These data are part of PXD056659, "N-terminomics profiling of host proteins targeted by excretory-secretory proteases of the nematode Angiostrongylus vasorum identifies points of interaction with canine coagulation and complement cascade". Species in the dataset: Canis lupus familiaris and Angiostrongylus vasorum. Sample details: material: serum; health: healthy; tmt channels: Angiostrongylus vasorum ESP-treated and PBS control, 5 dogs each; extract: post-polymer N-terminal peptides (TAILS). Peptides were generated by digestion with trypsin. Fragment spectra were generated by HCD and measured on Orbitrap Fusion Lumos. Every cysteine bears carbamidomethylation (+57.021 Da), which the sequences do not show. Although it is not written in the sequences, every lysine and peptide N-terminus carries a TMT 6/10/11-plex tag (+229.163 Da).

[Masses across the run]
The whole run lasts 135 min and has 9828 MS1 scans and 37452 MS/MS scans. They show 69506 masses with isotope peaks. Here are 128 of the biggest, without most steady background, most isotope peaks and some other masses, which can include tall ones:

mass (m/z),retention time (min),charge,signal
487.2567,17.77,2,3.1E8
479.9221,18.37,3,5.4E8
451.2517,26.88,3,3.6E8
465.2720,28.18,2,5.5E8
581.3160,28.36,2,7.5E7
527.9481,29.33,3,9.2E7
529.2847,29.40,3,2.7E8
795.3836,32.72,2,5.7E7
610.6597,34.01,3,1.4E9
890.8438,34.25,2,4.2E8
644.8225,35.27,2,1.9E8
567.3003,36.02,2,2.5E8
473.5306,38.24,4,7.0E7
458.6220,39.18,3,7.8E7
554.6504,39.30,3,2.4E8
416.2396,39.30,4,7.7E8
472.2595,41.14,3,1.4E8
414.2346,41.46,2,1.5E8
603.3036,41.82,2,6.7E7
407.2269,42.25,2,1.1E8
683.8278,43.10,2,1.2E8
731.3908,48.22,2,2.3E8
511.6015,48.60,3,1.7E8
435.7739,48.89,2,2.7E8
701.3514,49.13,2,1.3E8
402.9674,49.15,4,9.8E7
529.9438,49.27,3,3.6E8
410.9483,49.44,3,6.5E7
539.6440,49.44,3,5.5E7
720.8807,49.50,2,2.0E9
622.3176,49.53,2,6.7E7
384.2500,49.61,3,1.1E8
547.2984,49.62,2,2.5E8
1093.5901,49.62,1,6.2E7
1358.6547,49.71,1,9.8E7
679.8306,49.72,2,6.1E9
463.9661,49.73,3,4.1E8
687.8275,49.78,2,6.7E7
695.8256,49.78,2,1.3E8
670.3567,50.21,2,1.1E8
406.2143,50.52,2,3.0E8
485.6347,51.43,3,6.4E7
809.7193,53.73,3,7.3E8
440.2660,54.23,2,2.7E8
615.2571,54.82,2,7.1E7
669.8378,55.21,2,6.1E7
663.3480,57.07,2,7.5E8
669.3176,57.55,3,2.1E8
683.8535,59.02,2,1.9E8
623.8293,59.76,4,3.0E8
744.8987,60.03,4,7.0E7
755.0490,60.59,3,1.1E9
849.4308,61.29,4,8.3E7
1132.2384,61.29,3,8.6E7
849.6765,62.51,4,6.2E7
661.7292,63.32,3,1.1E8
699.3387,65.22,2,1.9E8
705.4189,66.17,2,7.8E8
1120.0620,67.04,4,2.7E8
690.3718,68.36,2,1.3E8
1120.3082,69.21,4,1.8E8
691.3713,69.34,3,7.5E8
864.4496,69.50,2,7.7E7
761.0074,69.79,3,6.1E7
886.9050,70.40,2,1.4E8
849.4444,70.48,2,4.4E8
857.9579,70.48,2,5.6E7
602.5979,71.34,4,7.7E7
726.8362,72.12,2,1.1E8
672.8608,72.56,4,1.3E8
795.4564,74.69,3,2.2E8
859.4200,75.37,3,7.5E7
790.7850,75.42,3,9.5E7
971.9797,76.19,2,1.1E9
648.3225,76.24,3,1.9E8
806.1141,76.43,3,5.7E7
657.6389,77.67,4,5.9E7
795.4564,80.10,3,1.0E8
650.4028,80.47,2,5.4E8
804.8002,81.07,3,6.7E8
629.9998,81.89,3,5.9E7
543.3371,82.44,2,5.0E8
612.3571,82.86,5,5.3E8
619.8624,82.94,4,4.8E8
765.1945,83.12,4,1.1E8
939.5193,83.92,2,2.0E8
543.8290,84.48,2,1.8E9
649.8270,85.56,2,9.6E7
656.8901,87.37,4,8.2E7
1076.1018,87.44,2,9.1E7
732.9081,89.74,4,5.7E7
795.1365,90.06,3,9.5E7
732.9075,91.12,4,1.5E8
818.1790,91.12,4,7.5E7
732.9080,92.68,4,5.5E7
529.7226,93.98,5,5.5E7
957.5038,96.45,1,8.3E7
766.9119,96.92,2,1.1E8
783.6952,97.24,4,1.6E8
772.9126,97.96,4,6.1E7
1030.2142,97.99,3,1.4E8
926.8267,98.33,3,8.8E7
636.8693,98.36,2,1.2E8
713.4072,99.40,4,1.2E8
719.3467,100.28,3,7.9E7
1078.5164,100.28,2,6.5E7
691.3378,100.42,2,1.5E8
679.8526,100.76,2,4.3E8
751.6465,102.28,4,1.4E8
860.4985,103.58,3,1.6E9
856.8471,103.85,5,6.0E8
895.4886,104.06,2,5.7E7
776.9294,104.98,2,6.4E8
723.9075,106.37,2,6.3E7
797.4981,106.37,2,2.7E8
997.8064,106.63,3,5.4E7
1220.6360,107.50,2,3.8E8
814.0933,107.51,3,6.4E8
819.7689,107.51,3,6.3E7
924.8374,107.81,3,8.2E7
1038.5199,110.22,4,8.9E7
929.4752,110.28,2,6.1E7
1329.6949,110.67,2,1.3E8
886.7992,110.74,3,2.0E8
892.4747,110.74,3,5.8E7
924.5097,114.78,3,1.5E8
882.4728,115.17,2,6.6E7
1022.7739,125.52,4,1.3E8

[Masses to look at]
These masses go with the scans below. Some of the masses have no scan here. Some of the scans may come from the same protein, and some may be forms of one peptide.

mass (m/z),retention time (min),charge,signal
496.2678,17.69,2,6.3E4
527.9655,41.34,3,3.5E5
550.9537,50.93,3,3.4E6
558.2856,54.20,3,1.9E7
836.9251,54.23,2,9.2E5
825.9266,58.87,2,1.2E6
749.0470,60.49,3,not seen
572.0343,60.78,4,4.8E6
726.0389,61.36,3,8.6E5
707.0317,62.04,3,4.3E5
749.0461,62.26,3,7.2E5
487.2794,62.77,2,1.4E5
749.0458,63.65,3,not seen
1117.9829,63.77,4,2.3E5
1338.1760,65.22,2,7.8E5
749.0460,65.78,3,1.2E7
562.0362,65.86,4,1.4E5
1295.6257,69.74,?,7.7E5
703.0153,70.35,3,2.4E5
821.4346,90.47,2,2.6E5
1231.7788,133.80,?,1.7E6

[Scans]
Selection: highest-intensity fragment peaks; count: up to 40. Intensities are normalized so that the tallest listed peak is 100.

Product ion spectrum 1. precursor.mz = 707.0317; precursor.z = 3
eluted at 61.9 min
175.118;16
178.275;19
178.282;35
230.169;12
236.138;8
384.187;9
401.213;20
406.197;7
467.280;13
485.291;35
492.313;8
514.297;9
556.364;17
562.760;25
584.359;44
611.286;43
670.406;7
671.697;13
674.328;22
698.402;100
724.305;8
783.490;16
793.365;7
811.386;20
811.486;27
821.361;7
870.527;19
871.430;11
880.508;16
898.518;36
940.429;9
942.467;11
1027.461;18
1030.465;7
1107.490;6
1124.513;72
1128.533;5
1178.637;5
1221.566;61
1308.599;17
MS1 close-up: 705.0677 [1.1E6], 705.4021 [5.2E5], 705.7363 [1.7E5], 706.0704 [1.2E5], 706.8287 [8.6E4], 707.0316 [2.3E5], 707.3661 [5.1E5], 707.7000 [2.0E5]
Fragment ions: y1+ = 175.118, intact tag = 230.169, y3-NH3+ = 384.187, y3+ = 401.213, y6++ = 406.197, b3-H2O+ = 467.280, b3+ = 485.291, y4+ = 514.297, a4+ = 556.364, y9++ = 562.760, b4+ = 584.359, y10++ = 611.286, a5+ = 670.406, y5+ = 674.328, b5+ = 698.402, internal PSEHCI = 724.305, a6+ = 783.490, y6+ = 811.386, b6+ = 811.486, a7+ = 870.527, b7-H2O+ = 880.508, b7+ = 898.518, y7+ = 940.429, y8+ = 1027.461, y9-NH3+ = 1107.490, y9+ = 1124.513, y10+ = 1221.566, y11+ = 1308.599
Likeliest peptide: GPTVNLSPPSEHCIPER (high, 99%)
From: Prothrombin (F2, A0A8C0PX10, Canis lupus)

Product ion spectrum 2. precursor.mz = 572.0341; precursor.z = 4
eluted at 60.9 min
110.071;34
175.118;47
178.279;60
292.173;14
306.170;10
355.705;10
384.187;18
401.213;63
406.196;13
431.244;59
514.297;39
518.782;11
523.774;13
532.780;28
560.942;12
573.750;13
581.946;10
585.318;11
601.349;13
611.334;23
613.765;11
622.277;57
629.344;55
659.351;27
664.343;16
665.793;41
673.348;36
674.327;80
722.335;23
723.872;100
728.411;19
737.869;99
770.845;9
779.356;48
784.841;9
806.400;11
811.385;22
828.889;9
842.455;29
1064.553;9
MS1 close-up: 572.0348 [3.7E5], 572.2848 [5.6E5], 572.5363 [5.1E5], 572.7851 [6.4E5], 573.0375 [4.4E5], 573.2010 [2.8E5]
Against scan 1, this peptide measures about 166.03 Da heavier. Shared peaks include that scan's y1+, y3+, y4+, y5+, y6+ and y6++.
Fragment ions: H immonium = 110.071, y1+ = 175.118, y3-NH3+ = 384.187, y3+ = 401.213, y6++ = 406.196, b3+ = 431.244, y4+ = 514.297, y9++ = 573.750, a5+ = 601.349, b5-H2O+ = 611.334, y10-NH3++ = 613.765, y10++ = 622.277, b5+ = 629.344, y11++ = 665.793, y5+ = 674.327, y12++ = 722.335, b6+ = 728.411, y13-NH3++ = 770.845, y13++ = 779.356, b14++ = 806.400, y6+ = 811.385, y14++ = 828.889, b7+ = 842.455
Likeliest peptide: SGGPTVNLSPPSEHCIPER, carrying a sodium ion in place of a proton (+21.982 Da) at an undetermined site (fairly high, 90%)
From: Prothrombin (F2, A0A8C0PX10, Canis lupus)

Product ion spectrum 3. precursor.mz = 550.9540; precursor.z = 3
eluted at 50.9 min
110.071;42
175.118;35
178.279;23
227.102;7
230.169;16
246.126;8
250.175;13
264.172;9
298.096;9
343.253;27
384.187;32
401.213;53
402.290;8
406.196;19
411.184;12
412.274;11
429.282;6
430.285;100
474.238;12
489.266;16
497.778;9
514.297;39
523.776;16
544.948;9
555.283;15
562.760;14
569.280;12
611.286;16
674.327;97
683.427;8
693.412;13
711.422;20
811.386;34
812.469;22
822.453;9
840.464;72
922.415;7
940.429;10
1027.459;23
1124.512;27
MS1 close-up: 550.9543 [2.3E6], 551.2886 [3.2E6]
Compared with scan 1, this peptide measures about 468.23 Da lighter. Recurring here: that scan's y5+, y6+, y6++, y7+, y8+, y9+, y9++ and y10++. Moved by the same mass: that scan's b6+ to 343.253 (b1+ here), b7+ to 430.285 (b2+ here).
Fragment ions: H immonium = 110.071, y1+ = 175.118, internal PE = 227.102, intact tag = 230.169, internal HC = 298.096, b1+ = 343.253, y3-NH3+ = 384.187, y3+ = 401.213, a2+ = 402.290, y6++ = 406.196, internal PPSE = 411.184, b2-H2O+ = 412.274, b2+ = 430.285, b7++ = 489.266, y4+ = 514.297, precursor-H2O+++ = 544.948, y9++ = 562.760, b8++ = 569.280, y10++ = 611.286, y5+ = 674.327, a5+ = 683.427, b5-H2O+ = 693.412, b5+ = 711.422, y6+ = 811.386, a6+ = 812.469, b6-H2O+ = 822.453, b6+ = 840.464, y7-H2O+ = 922.415, y7+ = 940.429, y8+ = 1027.459, y9+ = 1124.512
Likeliest peptide: LSPPSEHCIPER (high, 99%)
From: Prothrombin (F2, A0A8C0PX10, Canis lupus)

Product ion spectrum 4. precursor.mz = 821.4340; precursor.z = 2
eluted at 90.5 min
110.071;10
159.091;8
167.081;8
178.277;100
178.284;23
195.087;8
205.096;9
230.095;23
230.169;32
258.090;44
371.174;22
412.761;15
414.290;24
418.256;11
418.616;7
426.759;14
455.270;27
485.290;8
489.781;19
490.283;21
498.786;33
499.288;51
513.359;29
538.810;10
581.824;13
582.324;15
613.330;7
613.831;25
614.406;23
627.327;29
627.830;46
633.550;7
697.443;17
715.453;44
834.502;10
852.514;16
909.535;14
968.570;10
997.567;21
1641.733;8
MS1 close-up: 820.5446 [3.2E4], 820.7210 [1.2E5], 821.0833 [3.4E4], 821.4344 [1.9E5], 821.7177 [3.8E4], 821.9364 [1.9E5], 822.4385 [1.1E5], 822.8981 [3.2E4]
Fragment ions: H immonium = 110.071, W immonium = 159.091, y1+ = 205.096, intact tag = 230.169, internal PCL = 371.174, b2+ = 414.290, b6++ = 426.759, b7++ = 455.270, b8-H2O++ = 489.781, b8-H2O++ isotope = 490.283, b8++ = 498.786, b3+ = 513.359, b4+ = 614.406, b10++ = 627.327, b5-H2O+ = 697.443, b5+ = 715.453, b6-H2O+ = 834.502, b6+ = 852.514, b7+ = 909.535
Likeliest peptide: LAVTTHGSPCLAW (high, 99%)
From: Prothrombin (F2, A0A8C0PX10, Canis lupus)

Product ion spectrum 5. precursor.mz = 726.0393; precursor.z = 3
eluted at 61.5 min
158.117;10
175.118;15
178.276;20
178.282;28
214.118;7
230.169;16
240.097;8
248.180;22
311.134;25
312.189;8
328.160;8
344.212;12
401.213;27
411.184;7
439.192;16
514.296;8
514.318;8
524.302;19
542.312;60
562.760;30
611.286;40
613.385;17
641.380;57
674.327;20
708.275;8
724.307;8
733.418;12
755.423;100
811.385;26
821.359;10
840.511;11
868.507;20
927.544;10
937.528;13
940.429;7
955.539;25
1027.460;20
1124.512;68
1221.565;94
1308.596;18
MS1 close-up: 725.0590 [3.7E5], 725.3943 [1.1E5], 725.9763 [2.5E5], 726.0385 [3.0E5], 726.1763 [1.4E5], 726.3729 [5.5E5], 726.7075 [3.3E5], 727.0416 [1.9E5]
Relative to scan 1, this peptide measures about 57.02 Da heavier. Recurring here: that scan's y6+, y7+, y8+, y9+, y9++, y10+, y10++ and y11+. Moved by the same mass: scan 1's b3+ to 542.312 (b4+ here), b4+ to 641.380 (b5+ here), b5+ to 755.423 (b6+ here), b6+ to 868.507 (b7+ here), b7+ to 955.539 (b8+ here).
Fragment ions: y1+ = 175.118, internal VN = 214.118, intact tag = 230.169, b2+ = 344.212, y3+ = 401.213, internal PPSE = 411.184, y4+ = 514.296, a4+ = 514.318, b4-H2O+ = 524.302, b4+ = 542.312, y9++ = 562.760, y10++ = 611.286, a5+ = 613.385, b5+ = 641.380, y5+ = 674.327, internal PPSEHC = 708.275, internal PSEHCI = 724.307, b6+ = 755.423, y6+ = 811.385, a7+ = 840.511, b7+ = 868.507, a8+ = 927.544, b8-H2O+ = 937.528, y7+ = 940.429, b8+ = 955.539, y8+ = 1027.460, y9+ = 1124.512, y10+ = 1221.565, y11+ = 1308.596
Likeliest peptide: GGPTVNLSPPSEHCIPER (high, 99%)
From: Prothrombin (F2, A0A8C0PX10, Canis lupus)

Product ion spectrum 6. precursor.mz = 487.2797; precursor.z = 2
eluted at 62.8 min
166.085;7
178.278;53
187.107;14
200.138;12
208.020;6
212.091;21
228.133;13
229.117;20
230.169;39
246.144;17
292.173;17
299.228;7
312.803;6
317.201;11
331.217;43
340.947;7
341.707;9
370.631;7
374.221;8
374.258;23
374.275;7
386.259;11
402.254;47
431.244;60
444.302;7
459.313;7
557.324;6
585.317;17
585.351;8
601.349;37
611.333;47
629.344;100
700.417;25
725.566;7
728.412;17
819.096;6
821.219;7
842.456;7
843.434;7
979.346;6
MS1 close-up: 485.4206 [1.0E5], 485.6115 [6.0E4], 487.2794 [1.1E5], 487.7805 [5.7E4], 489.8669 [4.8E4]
Compared with scan 2, this peptide measures about 1311.56 Da lighter. Shared peaks include scan 2's b3+, b5+, b6+ and b7+.
Fragment ions: y2-H2O+ = 228.133, y2-NH3+ = 229.117, intact tag = 230.169, y2+ = 246.144, b1+ = 317.201, b2+ = 374.221, b3+ = 431.244, a5+ = 601.349, b5-H2O+ = 611.333, b5+ = 629.344, a6+ = 700.417, b6+ = 728.412, b7+ = 842.456
Likeliest peptide: SGGPTVNL (high, 99%)
From: Prothrombin (F2, A0A8C0PX10, Canis lupus)

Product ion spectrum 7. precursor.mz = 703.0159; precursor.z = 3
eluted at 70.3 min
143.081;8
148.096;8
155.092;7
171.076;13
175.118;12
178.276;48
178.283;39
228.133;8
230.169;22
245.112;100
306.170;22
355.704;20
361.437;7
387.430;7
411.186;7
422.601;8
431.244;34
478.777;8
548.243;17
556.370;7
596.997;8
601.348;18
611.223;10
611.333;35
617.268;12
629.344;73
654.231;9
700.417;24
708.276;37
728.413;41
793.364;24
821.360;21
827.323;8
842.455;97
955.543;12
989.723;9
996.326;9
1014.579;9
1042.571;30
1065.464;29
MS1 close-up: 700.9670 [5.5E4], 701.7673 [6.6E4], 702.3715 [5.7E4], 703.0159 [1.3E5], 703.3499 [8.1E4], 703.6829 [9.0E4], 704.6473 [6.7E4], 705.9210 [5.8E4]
Relative to scan 6, the neutral mass is about 1133.48 Da heavier. Shared peaks include that scan's b3+, b5+, b6+ and b7+.
Fragment ions: internal NL = 228.133, intact tag = 230.169, y2+ = 245.112, internal PPSE = 411.186, b3+ = 431.244, internal PPSEH = 548.243, a5+ = 601.348, internal PSEHC = 611.223, b5-H2O+ = 611.333, b5+ = 629.344, a6+ = 700.417, internal PPSEHC = 708.276, b6+ = 728.413, b7+ = 842.455, b8+ = 955.543, a9+ = 1014.579, b9+ = 1042.571, y9+ = 1065.464
Likeliest peptide: SGGPTVNLSPPSEHCIPE (fairly high, 90%)
From: Prothrombin (F2, A0A8C0PX10, Canis lupus)

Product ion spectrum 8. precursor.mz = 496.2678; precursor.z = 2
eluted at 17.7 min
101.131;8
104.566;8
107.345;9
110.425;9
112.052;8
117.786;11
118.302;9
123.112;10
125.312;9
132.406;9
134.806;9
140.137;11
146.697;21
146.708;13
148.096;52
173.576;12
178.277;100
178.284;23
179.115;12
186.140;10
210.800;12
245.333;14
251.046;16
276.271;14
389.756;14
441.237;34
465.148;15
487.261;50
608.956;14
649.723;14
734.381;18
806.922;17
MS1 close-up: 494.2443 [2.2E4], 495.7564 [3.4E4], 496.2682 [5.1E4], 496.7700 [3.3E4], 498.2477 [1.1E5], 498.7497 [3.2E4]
Fragment ions: none
Likeliest peptide: no peptide assigned

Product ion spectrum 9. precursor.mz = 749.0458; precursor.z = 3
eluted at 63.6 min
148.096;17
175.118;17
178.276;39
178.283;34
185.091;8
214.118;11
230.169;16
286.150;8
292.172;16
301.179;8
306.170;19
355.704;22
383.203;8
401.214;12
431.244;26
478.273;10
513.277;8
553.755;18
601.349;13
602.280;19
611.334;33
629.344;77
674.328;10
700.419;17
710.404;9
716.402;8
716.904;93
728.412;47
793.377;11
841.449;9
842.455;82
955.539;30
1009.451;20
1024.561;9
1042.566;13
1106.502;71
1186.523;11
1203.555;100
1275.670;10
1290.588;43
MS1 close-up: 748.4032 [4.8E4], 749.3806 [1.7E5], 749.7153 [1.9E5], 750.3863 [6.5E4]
Fragment ions: none
Likeliest peptide: no peptide assigned

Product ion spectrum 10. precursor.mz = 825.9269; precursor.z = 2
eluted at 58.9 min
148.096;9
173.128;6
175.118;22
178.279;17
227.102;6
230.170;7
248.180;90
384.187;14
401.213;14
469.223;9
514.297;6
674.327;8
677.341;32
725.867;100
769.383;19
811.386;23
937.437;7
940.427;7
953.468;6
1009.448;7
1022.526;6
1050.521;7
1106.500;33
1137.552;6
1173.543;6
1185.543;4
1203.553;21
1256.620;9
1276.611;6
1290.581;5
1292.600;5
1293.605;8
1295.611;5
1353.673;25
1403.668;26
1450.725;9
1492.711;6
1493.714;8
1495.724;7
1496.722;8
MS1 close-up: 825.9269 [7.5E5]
Same neutral mass as scan 3, in a different charge state, but 8 min later. Shared peaks include that scan's y1+, y3+, y4+, y5+, y6+ and y7+.
Fragment ions: y1+ = 175.118, intact tag = 230.170, y3-NH3+ = 384.187, y3+ = 401.213, y4+ = 514.297, y5+ = 674.327, y6+ = 811.386, y7+ = 940.427, y8-H2O+ = 1009.448, y9-H2O+ = 1106.500, b8+ = 1137.552, y10-H2O+ = 1203.553, y11-H2O+ = 1290.581
Likeliest peptide: LSPPSEHCIPER (high, 99%)
From: Prothrombin (F2, A0A8C0PX10, Canis lupus)

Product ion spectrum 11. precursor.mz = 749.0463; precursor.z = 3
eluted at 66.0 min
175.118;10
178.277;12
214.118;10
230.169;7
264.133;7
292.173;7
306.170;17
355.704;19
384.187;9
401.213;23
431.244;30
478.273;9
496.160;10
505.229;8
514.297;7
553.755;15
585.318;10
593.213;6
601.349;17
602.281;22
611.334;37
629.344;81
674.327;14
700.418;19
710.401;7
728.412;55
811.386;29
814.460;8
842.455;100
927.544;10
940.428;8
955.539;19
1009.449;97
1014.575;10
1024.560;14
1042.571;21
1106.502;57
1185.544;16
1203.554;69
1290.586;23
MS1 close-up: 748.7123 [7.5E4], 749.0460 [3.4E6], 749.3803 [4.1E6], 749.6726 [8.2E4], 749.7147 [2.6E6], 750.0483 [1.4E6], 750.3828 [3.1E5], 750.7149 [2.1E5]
Compared with scan 2, the neutral mass is about 39.99 Da lighter. The peaks in common include scan 2's b5+, b6+, b7+, y1+, y3+, y4+, y5+ and y6+. Shifted by that mass, divided by the ion's charge: that scan's y9++ to 553.755, y10++ to 602.281.
Fragment ions: y1+ = 175.118, internal VN = 214.118, intact tag = 230.169, internal PPS(-18.01) = 264.133, y3-NH3+ = 384.187, y3+ = 401.213, b3+ = 431.244, internal S(-18.01)EHC = 496.160, y8++ = 505.229, y4+ = 514.297, y9++ = 553.755, internal PS(-18.01)EHC = 593.213, a5+ = 601.349, y10++ = 602.281, b5-H2O+ = 611.334, b5+ = 629.344, y5+ = 674.327, a6+ = 700.418, b6-H2O+ = 710.401, b6+ = 728.412, y6+ = 811.386, a7+ = 814.460, b7+ = 842.455, a8+ = 927.544, y7+ = 940.428, b8+ = 955.539, y8+ = 1009.449, a9+ = 1014.575, b9-H2O+ = 1024.560, b9+ = 1042.571, y9+ = 1106.502, y10-H2O+ = 1185.544, y10+ = 1203.554, y11+ = 1290.586
Likeliest peptide: SGGPTVNLSPPS(-18.01)EHCIPER (fairly high, 85%)
From: Prothrombin (F2, A0A8C0PX10, Canis lupus)

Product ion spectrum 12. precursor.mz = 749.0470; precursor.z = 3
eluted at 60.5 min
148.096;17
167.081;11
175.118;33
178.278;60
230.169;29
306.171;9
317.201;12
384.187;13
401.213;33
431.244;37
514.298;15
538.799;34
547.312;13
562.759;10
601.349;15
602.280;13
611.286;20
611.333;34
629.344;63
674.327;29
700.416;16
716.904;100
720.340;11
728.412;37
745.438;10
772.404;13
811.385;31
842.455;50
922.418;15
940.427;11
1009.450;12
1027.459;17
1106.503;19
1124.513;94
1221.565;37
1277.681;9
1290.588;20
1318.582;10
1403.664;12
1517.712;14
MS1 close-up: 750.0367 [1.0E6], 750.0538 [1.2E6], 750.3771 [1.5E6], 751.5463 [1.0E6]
Same precursor as scan 11, but 6 min earlier. A modification may sit on another residue here, which would move the fragments between the two sites. Recurring here: that scan's b7+, y1+, y3+, y4+, y5+, y6+, y7+ and y11+.
Fragment ions: internal S(-18.01)P = 167.081, y1+ = 175.118, intact tag = 230.169, b1+ = 317.201, y3-NH3+ = 384.187, y3+ = 401.213, b3+ = 431.244, y4+ = 514.298, y9++ = 562.759, a5+ = 601.349, y10-H2O++ = 602.280, y10++ = 611.286, b5-H2O+ = 611.333, b5+ = 629.344, y5+ = 674.327, a6+ = 700.416, b6+ = 728.412, y6+ = 811.385, b7+ = 842.455, y7-H2O+ = 922.418, y7+ = 940.427, y8-H2O+ = 1009.450, y8+ = 1027.459, y9-H2O+ = 1106.503, y9+ = 1124.513, y10+ = 1221.565, y11+ = 1290.588, y12+ = 1403.664, y13+ = 1517.712
Likeliest peptide: SGGPTVNLS(-18.01)PPSEHCIPER (fairly high, 90%)
From: Prothrombin (F2, A0A8C0PX10, Canis lupus)

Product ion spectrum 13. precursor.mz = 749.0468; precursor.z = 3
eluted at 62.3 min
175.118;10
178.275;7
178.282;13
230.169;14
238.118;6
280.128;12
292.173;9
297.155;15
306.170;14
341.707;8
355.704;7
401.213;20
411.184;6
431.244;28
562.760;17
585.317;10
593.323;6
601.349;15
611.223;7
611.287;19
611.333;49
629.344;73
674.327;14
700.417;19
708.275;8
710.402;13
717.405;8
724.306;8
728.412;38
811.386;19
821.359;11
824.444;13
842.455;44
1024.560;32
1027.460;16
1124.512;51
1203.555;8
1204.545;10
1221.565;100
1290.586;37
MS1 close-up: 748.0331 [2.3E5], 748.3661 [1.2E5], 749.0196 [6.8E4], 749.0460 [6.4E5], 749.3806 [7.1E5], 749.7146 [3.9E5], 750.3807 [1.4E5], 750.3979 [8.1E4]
Fragment ions: none
Likeliest peptide: unassigned

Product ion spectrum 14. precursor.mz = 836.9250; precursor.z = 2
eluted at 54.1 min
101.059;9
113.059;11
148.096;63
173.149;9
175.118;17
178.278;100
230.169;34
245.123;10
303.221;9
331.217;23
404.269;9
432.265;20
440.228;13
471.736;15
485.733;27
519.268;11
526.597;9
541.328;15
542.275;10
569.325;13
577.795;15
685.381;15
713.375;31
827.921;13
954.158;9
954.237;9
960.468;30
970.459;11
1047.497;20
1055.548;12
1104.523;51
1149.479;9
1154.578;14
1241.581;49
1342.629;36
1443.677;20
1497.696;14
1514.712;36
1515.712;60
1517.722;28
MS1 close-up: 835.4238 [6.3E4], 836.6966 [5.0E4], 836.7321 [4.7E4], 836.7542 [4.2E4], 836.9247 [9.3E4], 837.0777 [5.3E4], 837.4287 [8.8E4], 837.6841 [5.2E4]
Fragment ions: y1+ = 175.118, intact tag = 230.169, y2-NH3+ = 245.123, a1+ = 303.221, b1+ = 331.217, a2+ = 404.269, b2+ = 432.265, y8-H2O++ = 471.736, b7++ = 485.733, y4+ = 519.268, a3+ = 541.328, b8++ = 542.275, b3+ = 569.325, b9++ = 577.795, y6-H2O+ = 685.381, b5+ = 713.375, precursor-H2O++ = 827.921, y8+ = 960.468, b7+ = 970.459, y9+ = 1047.497, y10+ = 1104.523, b9+ = 1154.578, y11+ = 1241.581, y12+ = 1342.629
Likeliest peptide: TTHGSPCLAWASR (high, 99%)
From: Prothrombin (F2, A0A8C0PX10, Canis lupus)

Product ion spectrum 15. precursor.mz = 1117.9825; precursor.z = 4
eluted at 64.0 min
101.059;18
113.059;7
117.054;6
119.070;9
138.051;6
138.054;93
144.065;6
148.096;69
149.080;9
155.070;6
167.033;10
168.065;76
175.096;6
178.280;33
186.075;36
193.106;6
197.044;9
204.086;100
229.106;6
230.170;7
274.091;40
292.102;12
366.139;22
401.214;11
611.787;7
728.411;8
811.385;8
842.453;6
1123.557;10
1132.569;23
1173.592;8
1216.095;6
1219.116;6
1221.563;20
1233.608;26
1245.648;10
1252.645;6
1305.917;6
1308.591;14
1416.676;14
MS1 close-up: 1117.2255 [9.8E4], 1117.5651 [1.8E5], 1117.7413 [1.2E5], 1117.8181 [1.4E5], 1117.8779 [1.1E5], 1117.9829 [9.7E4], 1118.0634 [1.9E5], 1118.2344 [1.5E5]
Fragment ions: none
Likeliest peptide: none found

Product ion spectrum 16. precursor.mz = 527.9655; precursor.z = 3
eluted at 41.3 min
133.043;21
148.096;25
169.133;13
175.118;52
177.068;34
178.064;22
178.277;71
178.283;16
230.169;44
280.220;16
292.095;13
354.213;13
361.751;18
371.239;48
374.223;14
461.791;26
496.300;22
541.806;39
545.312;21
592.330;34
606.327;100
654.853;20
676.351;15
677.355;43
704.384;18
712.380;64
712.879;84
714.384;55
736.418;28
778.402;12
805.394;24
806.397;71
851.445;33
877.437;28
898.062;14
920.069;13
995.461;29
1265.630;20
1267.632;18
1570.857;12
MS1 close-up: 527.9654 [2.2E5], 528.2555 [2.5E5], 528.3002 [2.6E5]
Fragment ions: C(cam) immonium = 133.043, y1+ = 175.118, intact tag = 230.169, y3-NH3+ = 354.213, y3+ = 371.239, b4++ = 461.791, b5++ = 541.806, b6++ = 606.327, b7++ = 654.853, b8++ = 704.384, y8+ = 995.461
Likeliest peptide: KYTACEPVR (high, 99%)
From: Prothrombin (F2, A0A8C0PX10, Canis lupus)

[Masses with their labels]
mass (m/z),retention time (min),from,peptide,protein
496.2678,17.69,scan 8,unknown,-
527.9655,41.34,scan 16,KYTACEPVR,Prothrombin (A0A8C0PX10)
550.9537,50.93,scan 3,LSPPSEHCIPER,Prothrombin (A0A8C0PX10)
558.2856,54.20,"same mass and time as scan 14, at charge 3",TTHGSPCLAWASR,Prothrombin (A0A8C0PX10)
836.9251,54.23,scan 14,TTHGSPCLAWASR,Prothrombin (A0A8C0PX10)
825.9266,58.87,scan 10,LSPPSEHCIPER,Prothrombin (A0A8C0PX10)
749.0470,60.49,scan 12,SGGPTVNLS(-18.01)PPSEHCIPER,Prothrombin (A0A8C0PX10)
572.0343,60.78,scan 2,SGGPTVNLSPPSEHCIPER + a sodium ion in place of a proton (+21.982 Da) (site open),Prothrombin (A0A8C0PX10)
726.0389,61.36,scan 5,GGPTVNLSPPSEHCIPER,Prothrombin (A0A8C0PX10)
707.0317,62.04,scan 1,GPTVNLSPPSEHCIPER,Prothrombin (A0A8C0PX10)
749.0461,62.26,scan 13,unknown,-
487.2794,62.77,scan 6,SGGPTVNL,Prothrombin (A0A8C0PX10)
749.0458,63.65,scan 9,unknown,-
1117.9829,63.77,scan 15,unknown,-
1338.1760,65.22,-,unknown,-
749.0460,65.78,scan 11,SGGPTVNLSPPS(-18.01)EHCIPER,Prothrombin (A0A8C0PX10)
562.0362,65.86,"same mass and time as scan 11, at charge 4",SGGPTVNLSPPS(-18.01)EHCIPER,Prothrombin (A0A8C0PX10)
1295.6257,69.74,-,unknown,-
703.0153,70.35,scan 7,SGGPTVNLSPPSEHCIPE,Prothrombin (A0A8C0PX10)
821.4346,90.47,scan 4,LAVTTHGSPCLAW,Prothrombin (A0A8C0PX10)
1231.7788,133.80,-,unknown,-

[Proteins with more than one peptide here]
- Scans 1, 2, 3, 4, 5, 6, 7, 10, 11, 12, 14 and 16: 9 peptides of Prothrombin (F2, A0A8C0PX10, Canis lupus). These scans cover residues 85-93, 199-217 and 225-240 of its 621 residues.